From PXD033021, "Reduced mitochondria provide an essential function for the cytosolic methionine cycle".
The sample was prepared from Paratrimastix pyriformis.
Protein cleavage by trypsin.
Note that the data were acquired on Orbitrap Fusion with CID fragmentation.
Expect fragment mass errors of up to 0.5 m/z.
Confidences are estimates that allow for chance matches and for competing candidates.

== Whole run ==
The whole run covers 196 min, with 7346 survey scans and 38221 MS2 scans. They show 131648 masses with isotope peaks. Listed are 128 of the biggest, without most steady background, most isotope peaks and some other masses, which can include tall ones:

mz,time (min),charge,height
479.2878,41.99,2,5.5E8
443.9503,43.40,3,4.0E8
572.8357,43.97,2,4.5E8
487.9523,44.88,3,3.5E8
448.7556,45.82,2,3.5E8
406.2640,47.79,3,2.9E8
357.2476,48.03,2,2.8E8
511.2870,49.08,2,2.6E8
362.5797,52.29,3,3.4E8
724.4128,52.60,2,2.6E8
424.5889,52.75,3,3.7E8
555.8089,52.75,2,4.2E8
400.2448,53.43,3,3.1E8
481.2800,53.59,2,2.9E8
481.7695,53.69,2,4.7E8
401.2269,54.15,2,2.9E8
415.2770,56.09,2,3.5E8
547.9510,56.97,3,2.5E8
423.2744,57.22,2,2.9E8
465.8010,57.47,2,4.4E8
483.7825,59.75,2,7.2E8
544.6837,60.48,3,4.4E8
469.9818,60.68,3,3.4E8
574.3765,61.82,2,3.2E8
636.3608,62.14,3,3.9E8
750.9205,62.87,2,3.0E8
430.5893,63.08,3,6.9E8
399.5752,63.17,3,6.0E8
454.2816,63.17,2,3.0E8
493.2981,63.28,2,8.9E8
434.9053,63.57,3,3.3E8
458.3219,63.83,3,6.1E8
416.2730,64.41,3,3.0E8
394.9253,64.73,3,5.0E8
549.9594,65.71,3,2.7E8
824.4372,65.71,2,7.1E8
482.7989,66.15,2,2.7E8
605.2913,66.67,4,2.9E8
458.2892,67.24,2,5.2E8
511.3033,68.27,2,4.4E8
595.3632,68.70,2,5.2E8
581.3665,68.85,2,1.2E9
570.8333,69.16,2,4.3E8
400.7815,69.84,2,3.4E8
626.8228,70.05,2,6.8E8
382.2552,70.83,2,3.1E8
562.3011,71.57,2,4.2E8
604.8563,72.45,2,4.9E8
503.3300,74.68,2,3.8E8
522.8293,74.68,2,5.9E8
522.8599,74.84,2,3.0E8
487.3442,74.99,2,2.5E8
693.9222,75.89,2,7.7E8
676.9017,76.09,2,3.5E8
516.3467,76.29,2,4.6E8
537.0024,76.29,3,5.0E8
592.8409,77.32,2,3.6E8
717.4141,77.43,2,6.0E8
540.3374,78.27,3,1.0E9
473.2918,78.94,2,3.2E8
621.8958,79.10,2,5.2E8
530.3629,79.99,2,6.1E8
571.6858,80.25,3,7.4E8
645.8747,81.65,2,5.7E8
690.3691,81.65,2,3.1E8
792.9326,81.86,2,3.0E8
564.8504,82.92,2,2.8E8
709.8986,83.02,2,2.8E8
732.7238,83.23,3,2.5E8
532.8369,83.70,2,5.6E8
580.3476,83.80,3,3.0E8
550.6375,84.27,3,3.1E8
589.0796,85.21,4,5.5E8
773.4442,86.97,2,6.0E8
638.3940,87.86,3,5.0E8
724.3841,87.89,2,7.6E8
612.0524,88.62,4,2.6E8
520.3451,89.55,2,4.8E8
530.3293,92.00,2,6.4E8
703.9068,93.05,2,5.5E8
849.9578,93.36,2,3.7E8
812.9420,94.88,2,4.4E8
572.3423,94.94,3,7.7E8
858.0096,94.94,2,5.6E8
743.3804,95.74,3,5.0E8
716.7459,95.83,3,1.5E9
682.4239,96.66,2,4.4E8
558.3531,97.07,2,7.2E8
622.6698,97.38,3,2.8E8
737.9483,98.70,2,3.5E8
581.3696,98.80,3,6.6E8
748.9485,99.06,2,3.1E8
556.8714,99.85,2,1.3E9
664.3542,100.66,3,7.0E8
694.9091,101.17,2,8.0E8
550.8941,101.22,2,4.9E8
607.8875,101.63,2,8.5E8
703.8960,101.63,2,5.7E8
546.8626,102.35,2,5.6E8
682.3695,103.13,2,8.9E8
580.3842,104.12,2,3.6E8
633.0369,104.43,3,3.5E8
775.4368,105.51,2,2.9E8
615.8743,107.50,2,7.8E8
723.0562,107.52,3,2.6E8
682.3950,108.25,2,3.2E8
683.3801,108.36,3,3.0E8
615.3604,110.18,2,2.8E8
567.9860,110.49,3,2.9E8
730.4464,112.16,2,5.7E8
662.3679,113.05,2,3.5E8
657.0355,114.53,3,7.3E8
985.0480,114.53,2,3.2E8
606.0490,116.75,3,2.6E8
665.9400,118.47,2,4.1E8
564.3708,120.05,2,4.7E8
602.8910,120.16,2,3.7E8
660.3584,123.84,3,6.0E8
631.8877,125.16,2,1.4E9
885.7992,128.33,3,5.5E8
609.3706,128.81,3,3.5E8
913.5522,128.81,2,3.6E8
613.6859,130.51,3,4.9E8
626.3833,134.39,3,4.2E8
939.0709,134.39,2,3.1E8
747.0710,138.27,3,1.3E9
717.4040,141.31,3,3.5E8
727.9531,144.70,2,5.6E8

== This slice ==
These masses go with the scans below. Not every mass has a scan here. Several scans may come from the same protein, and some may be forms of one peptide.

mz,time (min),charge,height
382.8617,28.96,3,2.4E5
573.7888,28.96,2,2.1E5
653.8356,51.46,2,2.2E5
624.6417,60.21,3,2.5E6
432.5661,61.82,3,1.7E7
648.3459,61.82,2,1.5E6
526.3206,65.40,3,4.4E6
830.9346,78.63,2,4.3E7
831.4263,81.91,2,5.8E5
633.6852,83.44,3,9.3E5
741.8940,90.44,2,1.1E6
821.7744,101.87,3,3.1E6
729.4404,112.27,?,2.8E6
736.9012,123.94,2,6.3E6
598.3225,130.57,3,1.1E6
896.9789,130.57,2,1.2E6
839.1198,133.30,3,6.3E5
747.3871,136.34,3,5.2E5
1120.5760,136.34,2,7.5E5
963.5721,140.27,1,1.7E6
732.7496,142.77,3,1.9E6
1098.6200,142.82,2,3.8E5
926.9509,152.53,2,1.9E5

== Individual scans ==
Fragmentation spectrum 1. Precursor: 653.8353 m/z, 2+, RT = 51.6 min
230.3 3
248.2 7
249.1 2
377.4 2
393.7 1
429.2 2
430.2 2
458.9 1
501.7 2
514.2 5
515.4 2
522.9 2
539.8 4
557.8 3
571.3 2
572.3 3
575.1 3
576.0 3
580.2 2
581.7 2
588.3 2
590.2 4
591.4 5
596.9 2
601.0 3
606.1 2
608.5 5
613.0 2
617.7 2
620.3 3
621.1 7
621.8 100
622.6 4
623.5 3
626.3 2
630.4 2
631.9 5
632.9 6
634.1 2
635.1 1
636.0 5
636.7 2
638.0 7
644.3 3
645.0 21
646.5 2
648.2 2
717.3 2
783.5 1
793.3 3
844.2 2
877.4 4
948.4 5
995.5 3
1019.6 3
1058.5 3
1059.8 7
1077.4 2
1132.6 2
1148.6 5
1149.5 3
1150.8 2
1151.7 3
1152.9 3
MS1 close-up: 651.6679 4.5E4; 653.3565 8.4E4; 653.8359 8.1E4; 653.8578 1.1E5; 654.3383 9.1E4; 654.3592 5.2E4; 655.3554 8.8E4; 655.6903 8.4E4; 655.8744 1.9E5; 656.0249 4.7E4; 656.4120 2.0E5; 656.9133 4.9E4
Peak annotations:
y5: 590.2
b4: 588.3
b5 +E: 717.3
y5-H2O: 572.3
parent-H2O++: 645.0
Candidates, best first: {"[TMT6plex]-EASAEC[Carbamidomethyl]AALR": "probable"}
Protein: 4-alpha-glucanotransferase (PAPYR_1866, A0ABQ8UTR8)

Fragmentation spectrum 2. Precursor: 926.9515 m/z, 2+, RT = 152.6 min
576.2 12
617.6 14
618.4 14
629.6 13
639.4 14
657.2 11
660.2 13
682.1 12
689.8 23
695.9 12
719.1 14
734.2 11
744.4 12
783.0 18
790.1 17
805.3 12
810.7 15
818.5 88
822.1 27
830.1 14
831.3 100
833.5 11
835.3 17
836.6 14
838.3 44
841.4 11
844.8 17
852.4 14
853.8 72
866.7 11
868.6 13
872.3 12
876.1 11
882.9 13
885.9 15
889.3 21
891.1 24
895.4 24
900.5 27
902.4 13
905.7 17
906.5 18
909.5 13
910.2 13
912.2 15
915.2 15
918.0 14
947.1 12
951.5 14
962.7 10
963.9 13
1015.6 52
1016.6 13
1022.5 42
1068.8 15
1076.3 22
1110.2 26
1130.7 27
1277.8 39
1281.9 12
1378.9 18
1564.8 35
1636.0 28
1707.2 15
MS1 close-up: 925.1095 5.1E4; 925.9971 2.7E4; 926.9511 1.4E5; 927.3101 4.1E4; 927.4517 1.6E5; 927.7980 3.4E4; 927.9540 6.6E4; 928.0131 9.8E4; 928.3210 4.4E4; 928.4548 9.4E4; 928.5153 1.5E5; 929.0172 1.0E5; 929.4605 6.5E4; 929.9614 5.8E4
Peak annotations:
y6: 576.2
y8 +DF: 838.3
y9 +L: 951.5
y10 +A: 1022.5
b5: 831.3
b6 +A: 902.4
b7 +L: 1015.6
b8 +D: 1130.7
b9 +F: 1277.8
b10 +T: 1378.9
b12 +GE: 1564.8
b13 +A: 1636.0
parent-H2O++: 918.0
b7 isotope: 1016.6
Candidates, best first: {"[TMT6plex]-DSWNVALDFTGEAAQ": "secure"}
Protein: 4-alpha-glucanotransferase (PAPYR_1866, A0ABQ8UTR8)

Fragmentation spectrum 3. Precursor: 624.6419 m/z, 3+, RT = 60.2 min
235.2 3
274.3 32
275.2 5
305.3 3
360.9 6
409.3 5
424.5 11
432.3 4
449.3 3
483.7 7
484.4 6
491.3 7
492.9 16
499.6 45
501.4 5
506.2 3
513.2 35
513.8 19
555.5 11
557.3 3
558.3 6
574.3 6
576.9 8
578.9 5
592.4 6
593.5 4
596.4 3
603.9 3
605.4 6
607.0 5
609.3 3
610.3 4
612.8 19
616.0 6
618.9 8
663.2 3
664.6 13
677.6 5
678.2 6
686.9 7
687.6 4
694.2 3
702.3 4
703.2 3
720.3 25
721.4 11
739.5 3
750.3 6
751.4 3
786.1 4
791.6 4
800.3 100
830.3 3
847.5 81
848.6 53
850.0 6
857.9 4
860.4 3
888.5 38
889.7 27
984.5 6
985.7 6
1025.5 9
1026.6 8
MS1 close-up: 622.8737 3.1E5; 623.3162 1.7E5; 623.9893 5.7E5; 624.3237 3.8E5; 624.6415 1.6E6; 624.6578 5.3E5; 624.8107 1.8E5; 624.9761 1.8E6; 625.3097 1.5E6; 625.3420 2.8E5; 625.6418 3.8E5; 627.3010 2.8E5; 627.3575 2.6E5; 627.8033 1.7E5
Peak annotations:
y2 +VR: 274.3
y6: 750.3
y7 +P: 847.5
y7++: 424.5
y8 +H: 984.5
y8++: 492.9
y10++ +PA: 576.9
b2 +[TMT6plex]-AM: 432.3
b3 +C[Carbamidomethyl]: 592.4
b4 +Q: 720.3
b6 +PA: 888.5
b7 +H: 1025.5
b7++: 513.2
b9++ +PS: 605.4
b10++ +Y: 686.9
b3-H2O: 574.3
b4-H2O: 702.3
b12++ or b5-NH3: 800.3
parent-H2O+++: 618.9
b4 isotope: 721.4
y6 isotope: 751.4
y7 isotope: 848.6
b6 isotope: 889.7
Candidates, best first: {"[TMT6plex]-AMC[Carbamidomethyl]QPAHPSYPEVR": "secure"}
Protein: 4-alpha-glucanotransferase (PAPYR_1866, A0ABQ8UTR8)

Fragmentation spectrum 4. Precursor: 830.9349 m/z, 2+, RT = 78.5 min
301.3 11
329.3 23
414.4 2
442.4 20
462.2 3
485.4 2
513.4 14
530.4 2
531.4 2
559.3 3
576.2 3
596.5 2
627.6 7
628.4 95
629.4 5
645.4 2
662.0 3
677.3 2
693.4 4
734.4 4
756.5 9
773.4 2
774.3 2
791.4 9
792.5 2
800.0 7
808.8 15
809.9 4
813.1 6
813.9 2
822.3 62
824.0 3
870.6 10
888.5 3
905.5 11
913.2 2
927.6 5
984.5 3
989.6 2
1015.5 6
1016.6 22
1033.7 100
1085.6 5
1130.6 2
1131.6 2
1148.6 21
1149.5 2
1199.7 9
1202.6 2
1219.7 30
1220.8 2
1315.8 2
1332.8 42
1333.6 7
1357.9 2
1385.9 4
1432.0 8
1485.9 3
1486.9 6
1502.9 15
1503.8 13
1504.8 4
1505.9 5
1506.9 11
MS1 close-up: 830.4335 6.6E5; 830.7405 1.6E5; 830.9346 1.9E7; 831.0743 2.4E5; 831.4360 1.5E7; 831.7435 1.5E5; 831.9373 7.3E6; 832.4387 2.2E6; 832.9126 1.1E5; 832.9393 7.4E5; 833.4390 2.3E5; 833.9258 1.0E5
Peak annotations:
y6: 734.4
y7 +G: 791.4
y8 +N: 905.5
y9 +Q: 1033.7
y10 +D: 1148.6
y11 +A: 1219.7
y12 +L: 1332.8
b1 +[TMT6plex]-V: 329.3
b2 +L: 442.4
b3 +A: 513.4
b4 +D: 628.4
b5 +Q: 756.5
b6 +N: 870.6
b7 +G: 927.6
b8 +G: 984.5
b9 +T: 1085.6
b10 +N: 1199.7
b11 +W: 1385.9
b12 +T: 1486.9
y4-NH3: 559.3
y7-H2O: 773.4
y8-NH3: 888.5
y9-H2O: 1015.5
y9-NH3: 1016.6
y10-H2O: 1130.6
y11-NH3: 1202.6
a1: 301.3
a2: 414.4
parent-H2O++: 822.3
b4 isotope: 629.4
y7 isotope: 792.5
y10 isotope: 1149.5
y11 isotope: 1220.8
y12 isotope: 1333.6
Candidates, best first: {"[TMT6plex]-VLADQNGGTNWTR": "secure"}
Protein: 4-alpha-glucanotransferase (PAPYR_1866, A0ABQ8UTR8)

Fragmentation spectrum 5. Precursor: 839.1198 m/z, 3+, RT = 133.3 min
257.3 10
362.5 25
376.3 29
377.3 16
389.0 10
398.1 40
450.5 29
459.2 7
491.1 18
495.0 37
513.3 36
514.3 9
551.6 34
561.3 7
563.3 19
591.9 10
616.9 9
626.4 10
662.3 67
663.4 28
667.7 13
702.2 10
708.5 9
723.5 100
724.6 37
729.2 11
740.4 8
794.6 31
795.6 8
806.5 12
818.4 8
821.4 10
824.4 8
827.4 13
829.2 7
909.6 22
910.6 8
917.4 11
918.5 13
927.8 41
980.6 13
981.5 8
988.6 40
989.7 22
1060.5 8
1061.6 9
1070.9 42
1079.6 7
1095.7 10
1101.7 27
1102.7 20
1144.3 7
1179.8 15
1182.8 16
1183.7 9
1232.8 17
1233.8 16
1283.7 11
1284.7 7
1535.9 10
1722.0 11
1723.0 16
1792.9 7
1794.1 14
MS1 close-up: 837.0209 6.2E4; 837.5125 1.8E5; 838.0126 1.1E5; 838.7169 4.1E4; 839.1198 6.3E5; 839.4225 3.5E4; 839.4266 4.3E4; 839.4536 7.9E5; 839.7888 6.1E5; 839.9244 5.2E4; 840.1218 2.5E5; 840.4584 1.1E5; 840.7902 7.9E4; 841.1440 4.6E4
Peak annotations:
y1 +K[TMT6plex]: 376.3
y2 +H: 513.3
y2++: 257.3
y3 +I: 626.4
y4 +P: 723.5
y4++: 362.5
y5 +A: 794.6
y5++: 398.1
y6 +D: 909.6
y7 +A: 980.6
y7++: 491.1
y8 +D: 1095.7
y9 +S: 1182.8
y9++: 591.9
y10 +T: 1283.7
y16++: 927.8
b2 +[TMT6plex]-FW: 563.3
b3 +V: 662.3
b6 +PSA: 917.4
b7 +A: 988.6
b7++: 495.0
b8 +L: 1101.7
b9 +M: 1232.8
b9++: 616.9
b10++ +T: 667.7
b12 +SD: 1535.9
b14 +AD: 1722.0
b15 +A: 1792.9
b18++ +PIH: 1070.9
b11-H2O++: 702.2
a5: 818.4
b8++ or y14-H2O+++: 551.6
y2 isotope: 514.3
b3 isotope: 663.4
y4 isotope: 724.6
y5 isotope: 795.6
y6 isotope: 910.6
y7 isotope: 981.5
b7 isotope: 989.7
b8 isotope: 1102.7
y9 isotope: 1183.7
b9 isotope: 1233.8
y10 isotope: 1284.7
Candidates, best first: {"[TMT6plex]-FWVPSAALMTSDADAPIHK[TMT6plex]": "secure"}
Protein: 4-alpha-glucanotransferase (PAPYR_1866, A0ABQ8UTR8)

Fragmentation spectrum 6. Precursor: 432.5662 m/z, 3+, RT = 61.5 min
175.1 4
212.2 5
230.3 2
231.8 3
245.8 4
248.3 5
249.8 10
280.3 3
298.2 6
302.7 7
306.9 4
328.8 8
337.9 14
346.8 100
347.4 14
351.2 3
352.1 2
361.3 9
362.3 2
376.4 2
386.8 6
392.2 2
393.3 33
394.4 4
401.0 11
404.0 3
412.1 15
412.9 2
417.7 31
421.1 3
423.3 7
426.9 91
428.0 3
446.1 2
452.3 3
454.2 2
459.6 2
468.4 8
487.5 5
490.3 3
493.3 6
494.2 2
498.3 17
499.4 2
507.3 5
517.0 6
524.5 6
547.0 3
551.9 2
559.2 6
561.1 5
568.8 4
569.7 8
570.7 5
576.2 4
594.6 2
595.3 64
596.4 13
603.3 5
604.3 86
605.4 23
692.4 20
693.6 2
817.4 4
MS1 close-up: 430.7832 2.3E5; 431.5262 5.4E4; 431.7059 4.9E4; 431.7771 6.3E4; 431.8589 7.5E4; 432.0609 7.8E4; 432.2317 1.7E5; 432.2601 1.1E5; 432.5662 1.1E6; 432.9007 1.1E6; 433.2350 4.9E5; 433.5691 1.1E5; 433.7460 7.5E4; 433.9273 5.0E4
Peak annotations:
y1 +R: 175.1
y2 +W: 361.3
y3 +H: 498.3
y3++: 249.8
y4 +P: 595.3
y4++: 298.2
y5 +P: 692.4
y5++: 346.8
y7++ +PN: 452.3
b1 +[TMT6plex]-Y: 393.3
b2 +P: 490.3
b3 +N: 604.3
b4++ +P: 351.2
b6++ +PH: 468.4
parent-H2O+++: 426.9
y2 isotope: 362.3
b1 isotope: 394.4
y3 isotope: 499.4
y4 isotope: 596.4
b3 isotope: 605.4
y5 isotope: 693.6
Candidates, best first: {"[TMT6plex]-YPNPPHWR": "secure"}
Protein: 4-alpha-glucanotransferase (PAPYR_1866, A0ABQ8UTR8)

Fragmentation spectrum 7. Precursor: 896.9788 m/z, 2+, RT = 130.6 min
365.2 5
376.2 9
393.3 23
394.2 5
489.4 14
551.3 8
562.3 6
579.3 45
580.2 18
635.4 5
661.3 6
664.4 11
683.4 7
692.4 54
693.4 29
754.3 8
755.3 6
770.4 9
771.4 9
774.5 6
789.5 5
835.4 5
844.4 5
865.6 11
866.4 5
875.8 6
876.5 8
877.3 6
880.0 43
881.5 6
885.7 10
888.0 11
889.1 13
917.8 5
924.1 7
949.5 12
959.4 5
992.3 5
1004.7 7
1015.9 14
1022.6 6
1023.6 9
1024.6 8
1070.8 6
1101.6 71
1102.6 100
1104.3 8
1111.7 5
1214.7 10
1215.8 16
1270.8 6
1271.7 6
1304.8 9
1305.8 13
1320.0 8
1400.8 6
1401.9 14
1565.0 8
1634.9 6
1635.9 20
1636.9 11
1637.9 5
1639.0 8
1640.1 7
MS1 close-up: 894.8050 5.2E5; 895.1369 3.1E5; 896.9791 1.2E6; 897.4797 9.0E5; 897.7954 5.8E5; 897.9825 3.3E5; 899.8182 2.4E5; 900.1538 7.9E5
Peak annotations:
y1 +K[TMT6plex]: 376.2
y3 +C[Carbamidomethyl]F: 683.4
y4 +A: 754.3
y7 +PSY: 1101.6
y8 +L: 1214.7
y9 +W: 1400.8
b1 +[TMT6plex]-Y: 393.3
b2 +W: 579.3
b3 +L: 692.4
b4 +P: 789.5
b5 +S: 876.5
b8 +YAC[Carbamidomethyl]: 1270.8
b4-H2O: 771.4
b6-NH3: 1022.6
a1: 365.2
a2: 551.3
a3: 664.4
parent-H2O++: 888.0
b1 isotope: 394.2
b2 isotope: 580.2
b3 isotope: 693.4
Candidates, best first: {"[TMT6plex]-YWLPSYAC[Carbamidomethyl]FK[TMT6plex]": "secure"}
Protein: 4-alpha-glucanotransferase (PAPYR_1866, A0ABQ8UTR8)

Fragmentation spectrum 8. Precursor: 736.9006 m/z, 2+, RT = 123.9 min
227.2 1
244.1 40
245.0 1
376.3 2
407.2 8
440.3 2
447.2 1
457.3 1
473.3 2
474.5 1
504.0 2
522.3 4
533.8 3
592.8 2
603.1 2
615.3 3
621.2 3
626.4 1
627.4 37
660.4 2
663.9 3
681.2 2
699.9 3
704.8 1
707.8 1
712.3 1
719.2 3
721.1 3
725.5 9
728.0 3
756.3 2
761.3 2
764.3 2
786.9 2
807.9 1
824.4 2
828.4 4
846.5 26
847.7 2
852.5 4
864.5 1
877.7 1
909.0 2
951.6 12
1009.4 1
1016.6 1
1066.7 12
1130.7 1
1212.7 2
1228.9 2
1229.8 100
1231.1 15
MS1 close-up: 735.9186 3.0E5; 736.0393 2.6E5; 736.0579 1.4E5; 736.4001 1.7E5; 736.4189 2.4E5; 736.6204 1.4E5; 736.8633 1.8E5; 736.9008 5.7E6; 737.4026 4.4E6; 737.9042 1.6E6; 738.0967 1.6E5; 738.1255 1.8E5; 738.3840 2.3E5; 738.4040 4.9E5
Peak annotations:
y2 +PQ: 244.1
y3 +Y: 407.2
y4 +D: 522.3
y5 +V: 621.2
y7 +PQ: 846.5
b4: 627.4
b6 +PQ: 852.5
b7 +V: 951.6
b8 +D: 1066.7
b9 +Y: 1229.8
y7-H2O: 828.4
b9-NH3: 1212.7
parent-H2O++: 728.0
Candidates, best first: {"[TMT6plex]-LNGLPQVDYPQ": "secure"}
Protein: 4-alpha-glucanotransferase (PAPYR_1866, A0ABQ8UTR8)

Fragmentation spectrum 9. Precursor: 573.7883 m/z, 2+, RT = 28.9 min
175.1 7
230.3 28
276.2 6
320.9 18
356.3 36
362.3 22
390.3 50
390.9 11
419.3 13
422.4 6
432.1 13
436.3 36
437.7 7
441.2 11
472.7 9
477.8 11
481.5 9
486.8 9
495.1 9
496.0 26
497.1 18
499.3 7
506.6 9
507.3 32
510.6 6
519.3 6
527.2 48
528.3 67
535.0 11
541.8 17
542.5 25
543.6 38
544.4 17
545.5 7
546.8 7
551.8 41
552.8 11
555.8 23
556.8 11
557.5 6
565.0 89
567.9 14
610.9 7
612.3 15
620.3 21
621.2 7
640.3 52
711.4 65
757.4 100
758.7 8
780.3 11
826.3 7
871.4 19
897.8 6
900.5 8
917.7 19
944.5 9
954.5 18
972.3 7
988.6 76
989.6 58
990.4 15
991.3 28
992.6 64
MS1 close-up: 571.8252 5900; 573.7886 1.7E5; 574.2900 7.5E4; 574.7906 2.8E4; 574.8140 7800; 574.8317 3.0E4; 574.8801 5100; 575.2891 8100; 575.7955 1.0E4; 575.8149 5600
Peak annotations:
y1 +R: 175.1
y2 +T: 276.2
y3 +C[Carbamidomethyl]: 436.3
y4 +A: 507.3
y5 +L: 620.3
y6 +H: 757.4
b1 +[TMT6plex]-C[Carbamidomethyl]: 390.3
b2 +H: 527.2
b3 +L: 640.3
b4 +A: 711.4
b4++: 356.3
b5 +C[Carbamidomethyl]: 871.4
b6 +T: 972.3
b6-H2O: 954.5
a1: 362.3
a2: 499.3
a3: 612.3
parent-H2O++: 565.0
y5 isotope: 621.2
Candidates, best first: {"[TMT6plex]-C[Carbamidomethyl]HLAC[Carbamidomethyl]TR": "secure"}
Protein: 4-alpha-glucanotransferase (PAPYR_1866, A0ABQ8UTR8)

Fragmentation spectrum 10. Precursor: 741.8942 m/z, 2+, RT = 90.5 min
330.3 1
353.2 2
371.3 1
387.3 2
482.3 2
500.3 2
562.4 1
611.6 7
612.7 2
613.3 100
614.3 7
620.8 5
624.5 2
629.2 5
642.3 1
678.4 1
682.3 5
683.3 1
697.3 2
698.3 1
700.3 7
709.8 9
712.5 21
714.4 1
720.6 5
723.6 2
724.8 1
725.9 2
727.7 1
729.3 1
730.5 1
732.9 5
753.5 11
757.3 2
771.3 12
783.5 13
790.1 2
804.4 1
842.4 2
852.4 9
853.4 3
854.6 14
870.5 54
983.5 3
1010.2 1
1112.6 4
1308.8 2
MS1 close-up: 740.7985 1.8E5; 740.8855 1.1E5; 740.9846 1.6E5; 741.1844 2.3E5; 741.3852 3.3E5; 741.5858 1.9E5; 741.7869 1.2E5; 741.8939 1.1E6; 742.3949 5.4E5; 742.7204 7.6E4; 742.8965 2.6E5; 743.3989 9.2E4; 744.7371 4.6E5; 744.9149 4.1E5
Peak annotations:
y3 +LVR: 387.3
y5 +PE: 613.3
y6 +V: 712.5
y7 +A: 783.5
y8 +A: 854.6
y9 +E: 983.5
y10 +E: 1112.6
y11++ +Q: 620.8
b5: 629.2
b6 +A: 700.3
b7 +A: 771.3
b8 +V: 870.5
b12: 1308.8
b6-H2O: 682.3
b8-H2O: 852.4
parent-H2O++: 732.9
y5 isotope: 614.3
Candidates, best first: {"ELQEEAAVPELVR": "secure"}
Protein: 4-alpha-glucanotransferase (PAPYR_1866, A0ABQ8UTR8)

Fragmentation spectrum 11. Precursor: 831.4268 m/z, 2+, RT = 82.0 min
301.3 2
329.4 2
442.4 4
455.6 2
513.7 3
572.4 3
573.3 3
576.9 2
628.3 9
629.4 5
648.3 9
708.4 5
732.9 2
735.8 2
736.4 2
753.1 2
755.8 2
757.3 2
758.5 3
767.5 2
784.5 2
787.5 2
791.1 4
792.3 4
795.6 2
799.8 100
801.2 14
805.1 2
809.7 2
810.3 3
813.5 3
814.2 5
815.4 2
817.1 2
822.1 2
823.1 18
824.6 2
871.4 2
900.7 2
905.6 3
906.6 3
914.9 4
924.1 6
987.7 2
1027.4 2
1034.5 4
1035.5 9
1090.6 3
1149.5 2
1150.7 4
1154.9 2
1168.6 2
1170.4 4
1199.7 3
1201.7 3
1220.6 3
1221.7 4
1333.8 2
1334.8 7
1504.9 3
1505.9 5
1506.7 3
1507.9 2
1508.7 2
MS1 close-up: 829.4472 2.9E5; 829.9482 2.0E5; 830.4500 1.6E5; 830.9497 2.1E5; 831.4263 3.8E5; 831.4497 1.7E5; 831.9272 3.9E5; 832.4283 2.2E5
Peak annotations:
y9: 1034.5
y11 +AD: 1220.6
b1 +[TMT6plex]-V: 329.4
b2 +L: 442.4
b4 +AD: 628.3
b5 +Q[Deamidated]: 757.3
b6 +N: 871.4
a1: 301.3
b4 isotope: 629.4
Candidates, best first: {"[TMT6plex]-VLADQ[Deamidated]NGGTNWTR": "uncertain", "[TMT6plex]-VLADQN[Deamidated]GGTNWTR": "outside chance"}
The site of the modification is ambiguous.
Protein: 4-alpha-glucanotransferase (PAPYR_1866, A0ABQ8UTR8), if the peptide is right

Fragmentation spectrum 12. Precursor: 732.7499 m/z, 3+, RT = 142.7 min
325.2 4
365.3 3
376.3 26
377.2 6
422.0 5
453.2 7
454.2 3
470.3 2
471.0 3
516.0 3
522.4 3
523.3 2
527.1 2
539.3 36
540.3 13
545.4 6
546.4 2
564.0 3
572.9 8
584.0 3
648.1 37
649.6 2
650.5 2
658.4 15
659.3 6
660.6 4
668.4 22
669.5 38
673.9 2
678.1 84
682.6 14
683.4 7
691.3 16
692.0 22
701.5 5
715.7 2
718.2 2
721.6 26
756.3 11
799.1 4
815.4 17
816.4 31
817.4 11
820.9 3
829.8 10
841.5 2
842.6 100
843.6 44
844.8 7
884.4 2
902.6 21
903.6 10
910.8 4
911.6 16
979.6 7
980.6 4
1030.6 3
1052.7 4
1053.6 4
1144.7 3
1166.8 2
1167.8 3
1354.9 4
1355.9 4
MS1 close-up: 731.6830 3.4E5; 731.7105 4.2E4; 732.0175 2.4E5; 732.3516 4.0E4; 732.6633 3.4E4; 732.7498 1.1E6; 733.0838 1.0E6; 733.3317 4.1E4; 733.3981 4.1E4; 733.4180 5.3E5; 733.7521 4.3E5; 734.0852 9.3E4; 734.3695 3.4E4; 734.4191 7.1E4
Peak annotations:
y1 +K[TMT6plex]: 376.3
y2 +Y: 539.3
y3 +E: 668.4
y4 +F: 815.4
y5 +S: 902.6
y6 +Q: 1030.6
y6++: 516.0
y7 +N: 1144.7
y7++: 572.9
y9++ +PL: 678.1
b3 +[TMT6plex]-SLD: 545.4
b4 +I: 658.4
b6 +AL: 842.6
b7++ +P: 470.3
b8 +L: 1052.7
b9 +N: 1166.8
b9++: 584.0
b10++ +Q: 648.1
b11++ +S: 691.3
b13++ +FE: 829.8
y5-H2O: 884.4
b11-H2O++: 682.6
a5: 701.5
y1 isotope: 377.2
y2 isotope: 540.3
b3 isotope: 546.4
b4 isotope: 659.3
b6 isotope: 843.6
y5 isotope: 903.6
Candidates, best first: {"[TMT6plex]-SLDIALPLNQSFEYK[TMT6plex]": "secure"}
Protein: 4-alpha-glucanotransferase (PAPYR_1866, A0ABQ8UTR8)

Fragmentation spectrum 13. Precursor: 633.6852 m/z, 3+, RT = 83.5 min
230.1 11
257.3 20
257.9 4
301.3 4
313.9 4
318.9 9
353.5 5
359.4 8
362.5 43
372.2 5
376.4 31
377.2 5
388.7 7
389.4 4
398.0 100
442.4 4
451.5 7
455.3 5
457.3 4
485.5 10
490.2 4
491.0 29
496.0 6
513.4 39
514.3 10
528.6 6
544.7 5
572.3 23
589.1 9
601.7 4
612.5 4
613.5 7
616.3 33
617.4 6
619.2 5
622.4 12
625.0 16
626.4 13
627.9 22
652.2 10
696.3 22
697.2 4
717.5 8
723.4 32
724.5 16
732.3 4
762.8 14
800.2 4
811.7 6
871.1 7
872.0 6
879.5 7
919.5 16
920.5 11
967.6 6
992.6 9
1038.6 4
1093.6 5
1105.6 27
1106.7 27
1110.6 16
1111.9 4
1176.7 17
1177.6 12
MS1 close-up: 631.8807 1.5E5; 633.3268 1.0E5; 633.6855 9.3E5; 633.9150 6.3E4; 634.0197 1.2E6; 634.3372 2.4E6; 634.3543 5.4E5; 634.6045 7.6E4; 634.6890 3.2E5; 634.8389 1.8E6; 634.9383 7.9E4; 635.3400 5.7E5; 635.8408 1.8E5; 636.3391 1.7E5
Against scan 5, this peptide measures about 616.30 Da lighter. Shared peaks include that scan's y1, y2, y2++, y3, y4, y4++, y5++ and y7++. Moved by the same mass: scan 5's b6 to 301.3 (b1 here), b7 to 372.2 (b2 here), b8 to 485.5 (b3 here), b9 to 616.3 (b4 here), b12 to 919.5 (b7 here).
Peak annotations:
y1 +K[TMT6plex]: 376.4
y2 +H: 513.4
y2++: 257.3
y3 +I: 626.4
y3++: 313.9
y4 +P: 723.4
y4++: 362.5
y5++ +A: 398.0
y6++ +D: 455.3
y7++ +A: 491.0
y13++: 800.2
b1 +[TMT6plex]-A: 301.3
b2 +A: 372.2
b3 +L: 485.5
b4 +M: 616.3
b5 +T: 717.5
b7 +SD: 919.5
b8++ +A: 496.0
b9 +D: 1105.6
b10 +A: 1176.7
b10++: 589.1
b13++ +PIH: 762.8
b7-H2O++: 451.5
a3: 457.3
parent-H2O+++: 627.9
y1 isotope: 377.2
y2 isotope: 514.3
b4 isotope: 617.4
y4 isotope: 724.5
b7 isotope: 920.5
b10 isotope: 1177.6
Candidates, best first: {"[TMT6plex]-AALMTSDADAPIHK[TMT6plex]": "secure"}
Protein: 4-alpha-glucanotransferase (PAPYR_1866, A0ABQ8UTR8)

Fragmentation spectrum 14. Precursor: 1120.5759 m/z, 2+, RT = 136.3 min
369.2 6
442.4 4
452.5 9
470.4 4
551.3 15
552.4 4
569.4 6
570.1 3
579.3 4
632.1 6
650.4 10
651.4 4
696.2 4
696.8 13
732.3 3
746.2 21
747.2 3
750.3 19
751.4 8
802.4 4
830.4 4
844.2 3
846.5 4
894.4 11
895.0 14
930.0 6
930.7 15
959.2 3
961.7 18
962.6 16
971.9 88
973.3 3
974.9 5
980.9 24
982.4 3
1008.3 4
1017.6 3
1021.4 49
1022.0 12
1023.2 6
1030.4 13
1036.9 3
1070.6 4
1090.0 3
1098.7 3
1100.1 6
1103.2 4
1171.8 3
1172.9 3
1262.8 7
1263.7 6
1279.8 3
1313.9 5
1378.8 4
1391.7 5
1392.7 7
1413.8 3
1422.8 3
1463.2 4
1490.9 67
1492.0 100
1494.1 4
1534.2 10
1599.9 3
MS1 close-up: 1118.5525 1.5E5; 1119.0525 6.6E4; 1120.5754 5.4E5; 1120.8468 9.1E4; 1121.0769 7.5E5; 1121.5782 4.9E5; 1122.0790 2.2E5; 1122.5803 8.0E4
Peak annotations:
y7: 750.3
y11: 1279.8
b2 +[TMT6plex]-VL: 442.4
b3 +H: 579.3
b4 +A: 650.4
b6 +PV: 846.5
b7 +D: 961.7
b9 +WD: 1262.8
b10 +E: 1391.7
b10++: 696.8
b11 +V: 1490.9
b11++: 746.2
b16++: 980.9
b17++ +V: 1030.4
y7-H2O: 732.3
b17-H2O++: 1021.4
a3: 551.3
b4 isotope: 651.4
y7 isotope: 751.4
b9 isotope: 1263.7
Candidates, best first: {"[TMT6plex]-VLHAPVDWDEVPAEATVY": "secure"}
Protein: 4-alpha-glucanotransferase (PAPYR_1866, A0ABQ8UTR8)

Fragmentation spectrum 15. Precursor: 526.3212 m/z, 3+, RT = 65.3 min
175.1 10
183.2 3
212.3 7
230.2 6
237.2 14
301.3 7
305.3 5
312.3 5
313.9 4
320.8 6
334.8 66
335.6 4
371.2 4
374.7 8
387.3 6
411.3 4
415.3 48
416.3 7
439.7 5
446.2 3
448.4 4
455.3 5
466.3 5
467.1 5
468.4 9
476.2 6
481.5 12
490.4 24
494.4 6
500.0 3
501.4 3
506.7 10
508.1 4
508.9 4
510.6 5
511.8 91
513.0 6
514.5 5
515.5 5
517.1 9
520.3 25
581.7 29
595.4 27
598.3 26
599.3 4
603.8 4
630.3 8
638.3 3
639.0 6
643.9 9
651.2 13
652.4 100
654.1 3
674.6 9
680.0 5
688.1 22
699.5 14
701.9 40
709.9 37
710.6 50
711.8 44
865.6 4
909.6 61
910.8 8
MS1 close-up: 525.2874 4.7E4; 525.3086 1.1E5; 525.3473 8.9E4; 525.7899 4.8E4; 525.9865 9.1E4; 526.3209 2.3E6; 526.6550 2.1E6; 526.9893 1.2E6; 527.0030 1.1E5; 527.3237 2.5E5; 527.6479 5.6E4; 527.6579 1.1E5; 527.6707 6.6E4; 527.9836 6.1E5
Peak annotations:
y1 +R: 175.1
y4 +LNV: 501.4
y5 +P: 598.3
y6 +T: 699.5
y8 +PL: 909.6
y8++: 455.3
y10++ +PR: 581.7
y11++ +N: 639.0
b1 +[TMT6plex]-A: 301.3
b2 +N: 415.3
b4++ +PR: 334.8
b7++ +PLT: 490.4
b9++ +PL: 595.4
b10++ +N: 652.4
b11++ +V: 701.9
y3-NH3: 371.2
b3-H2O: 494.4
b7-H2O++: 481.5
a2: 387.3
parent-H2O+++: 520.3
b2 isotope: 416.3
y5 isotope: 599.3
y8 isotope: 910.8
Candidates, best first: {"[TMT6plex]-ANPRPLTPLNVR": "secure"}
Protein: 4-alpha-glucanotransferase (PAPYR_1866, A0ABQ8UTR8)

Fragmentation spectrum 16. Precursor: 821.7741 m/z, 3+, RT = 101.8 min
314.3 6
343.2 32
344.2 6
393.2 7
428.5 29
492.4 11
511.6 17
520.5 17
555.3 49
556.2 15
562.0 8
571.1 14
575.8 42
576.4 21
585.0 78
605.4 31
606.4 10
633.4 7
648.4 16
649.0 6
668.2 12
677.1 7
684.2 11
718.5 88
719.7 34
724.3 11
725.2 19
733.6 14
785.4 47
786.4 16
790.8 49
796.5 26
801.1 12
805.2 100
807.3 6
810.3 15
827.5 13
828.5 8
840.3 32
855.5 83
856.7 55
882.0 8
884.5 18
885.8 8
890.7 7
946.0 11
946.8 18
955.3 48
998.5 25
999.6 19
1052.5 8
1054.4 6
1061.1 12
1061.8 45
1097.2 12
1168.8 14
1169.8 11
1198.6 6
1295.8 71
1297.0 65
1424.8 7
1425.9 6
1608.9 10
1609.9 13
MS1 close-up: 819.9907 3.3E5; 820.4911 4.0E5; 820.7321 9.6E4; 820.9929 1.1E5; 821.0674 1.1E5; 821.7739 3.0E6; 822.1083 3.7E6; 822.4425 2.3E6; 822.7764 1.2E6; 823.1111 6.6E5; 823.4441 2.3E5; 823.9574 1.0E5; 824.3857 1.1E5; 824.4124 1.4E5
Peak annotations:
y3 +APR: 343.2
y5 +PD: 555.3
y6 +E: 684.2
y7 +T: 785.4
y8 +V: 884.5
y9 +N: 998.5
y11 +SL: 1198.6
y12 +P: 1295.8
y12++: 648.4
y13 +E: 1424.8
y15 +PS: 1608.9
y15++: 805.2
b1 +[TMT6plex]-Y: 393.2
b2 +V: 492.4
b3 +I: 605.4
b4 +I: 718.5
b5 +H: 855.5
b5++: 428.5
b7++ +PS: 520.5
b8 +E: 1168.8
b8++: 585.0
b9++ +P: 633.4
b10++ +S: 677.1
b11++ +L: 733.6
b12++ +N: 790.8
b13++ +V: 840.3
b14++ +T: 890.7
b15++ +E: 955.3
b17++ +PD: 1061.1
b10-H2O++: 668.2
b15-H2O++: 946.0
b17-NH3++ or b17-H2O++: 1052.5
b3 isotope: 606.4
b4 isotope: 719.7
y7 isotope: 786.4
b5 isotope: 856.7
y9 isotope: 999.6
b8 isotope: 1169.8
y12 isotope: 1297.0
y13 isotope: 1425.9
Candidates, best first: {"[TMT6plex]-YVIIHPSEPSLNVTEPDAPR": "secure"}
Protein: 4-alpha-glucanotransferase (PAPYR_1866, A0ABQ8UTR8)

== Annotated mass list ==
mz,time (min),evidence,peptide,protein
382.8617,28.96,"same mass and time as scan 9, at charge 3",[TMT6plex]-C[Carbamidomethyl]HLAC[Carbamidomethyl]TR,4-alpha-glucanotransferase (A0ABQ8UTR8)
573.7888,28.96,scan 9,[TMT6plex]-C[Carbamidomethyl]HLAC[Carbamidomethyl]TR,4-alpha-glucanotransferase (A0ABQ8UTR8)
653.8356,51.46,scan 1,[TMT6plex]-EASAEC[Carbamidomethyl]AALR,4-alpha-glucanotransferase (A0ABQ8UTR8)
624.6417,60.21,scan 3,[TMT6plex]-AMC[Carbamidomethyl]QPAHPSYPEVR,4-alpha-glucanotransferase (A0ABQ8UTR8)
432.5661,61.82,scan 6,[TMT6plex]-YPNPPHWR,4-alpha-glucanotransferase (A0ABQ8UTR8)
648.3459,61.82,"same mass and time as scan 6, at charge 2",[TMT6plex]-YPNPPHWR,4-alpha-glucanotransferase (A0ABQ8UTR8)
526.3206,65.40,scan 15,[TMT6plex]-ANPRPLTPLNVR,4-alpha-glucanotransferase (A0ABQ8UTR8)
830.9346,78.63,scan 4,[TMT6plex]-VLADQNGGTNWTR,4-alpha-glucanotransferase (A0ABQ8UTR8)
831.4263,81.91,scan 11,[TMT6plex]-VLADQ[Deamidated]NGGTNWTR (only a guess),"4-alpha-glucanotransferase (A0ABQ8UTR8), if the peptide is right"
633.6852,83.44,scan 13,[TMT6plex]-AALMTSDADAPIHK[TMT6plex],4-alpha-glucanotransferase (A0ABQ8UTR8)
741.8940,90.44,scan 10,ELQEEAAVPELVR,4-alpha-glucanotransferase (A0ABQ8UTR8)
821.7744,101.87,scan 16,[TMT6plex]-YVIIHPSEPSLNVTEPDAPR,4-alpha-glucanotransferase (A0ABQ8UTR8)
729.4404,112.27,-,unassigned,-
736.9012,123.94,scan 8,[TMT6plex]-LNGLPQVDYPQ,4-alpha-glucanotransferase (A0ABQ8UTR8)
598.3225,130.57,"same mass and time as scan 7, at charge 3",[TMT6plex]-YWLPSYAC[Carbamidomethyl]FK[TMT6plex],4-alpha-glucanotransferase (A0ABQ8UTR8)
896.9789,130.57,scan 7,[TMT6plex]-YWLPSYAC[Carbamidomethyl]FK[TMT6plex],4-alpha-glucanotransferase (A0ABQ8UTR8)
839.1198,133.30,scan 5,[TMT6plex]-FWVPSAALMTSDADAPIHK[TMT6plex],4-alpha-glucanotransferase (A0ABQ8UTR8)
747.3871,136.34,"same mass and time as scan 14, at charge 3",[TMT6plex]-VLHAPVDWDEVPAEATVY,4-alpha-glucanotransferase (A0ABQ8UTR8)
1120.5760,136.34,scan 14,[TMT6plex]-VLHAPVDWDEVPAEATVY,4-alpha-glucanotransferase (A0ABQ8UTR8)
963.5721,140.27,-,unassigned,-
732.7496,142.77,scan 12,[TMT6plex]-SLDIALPLNQSFEYK[TMT6plex],4-alpha-glucanotransferase (A0ABQ8UTR8)
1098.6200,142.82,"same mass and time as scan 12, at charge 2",[TMT6plex]-SLDIALPLNQSFEYK[TMT6plex],4-alpha-glucanotransferase (A0ABQ8UTR8)
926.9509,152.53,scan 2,[TMT6plex]-DSWNVALDFTGEAAQ,4-alpha-glucanotransferase (A0ABQ8UTR8)

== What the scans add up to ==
- Scans 1, 2, 3, 4, 5, 6, 7, 8, 9, 10, 12, 13, 14, 15 and 16: 15 peptides of 4-alpha-glucanotransferase (PAPYR_1866, A0ABQ8UTR8). These scans cover residues 97-111, 132-138, 146-160, 171-182, 214-232, 248-285, 322-329, 426-436, 473-495, 499-525 and 540-549 of its 1027 residues. Scan 11 may belong here too.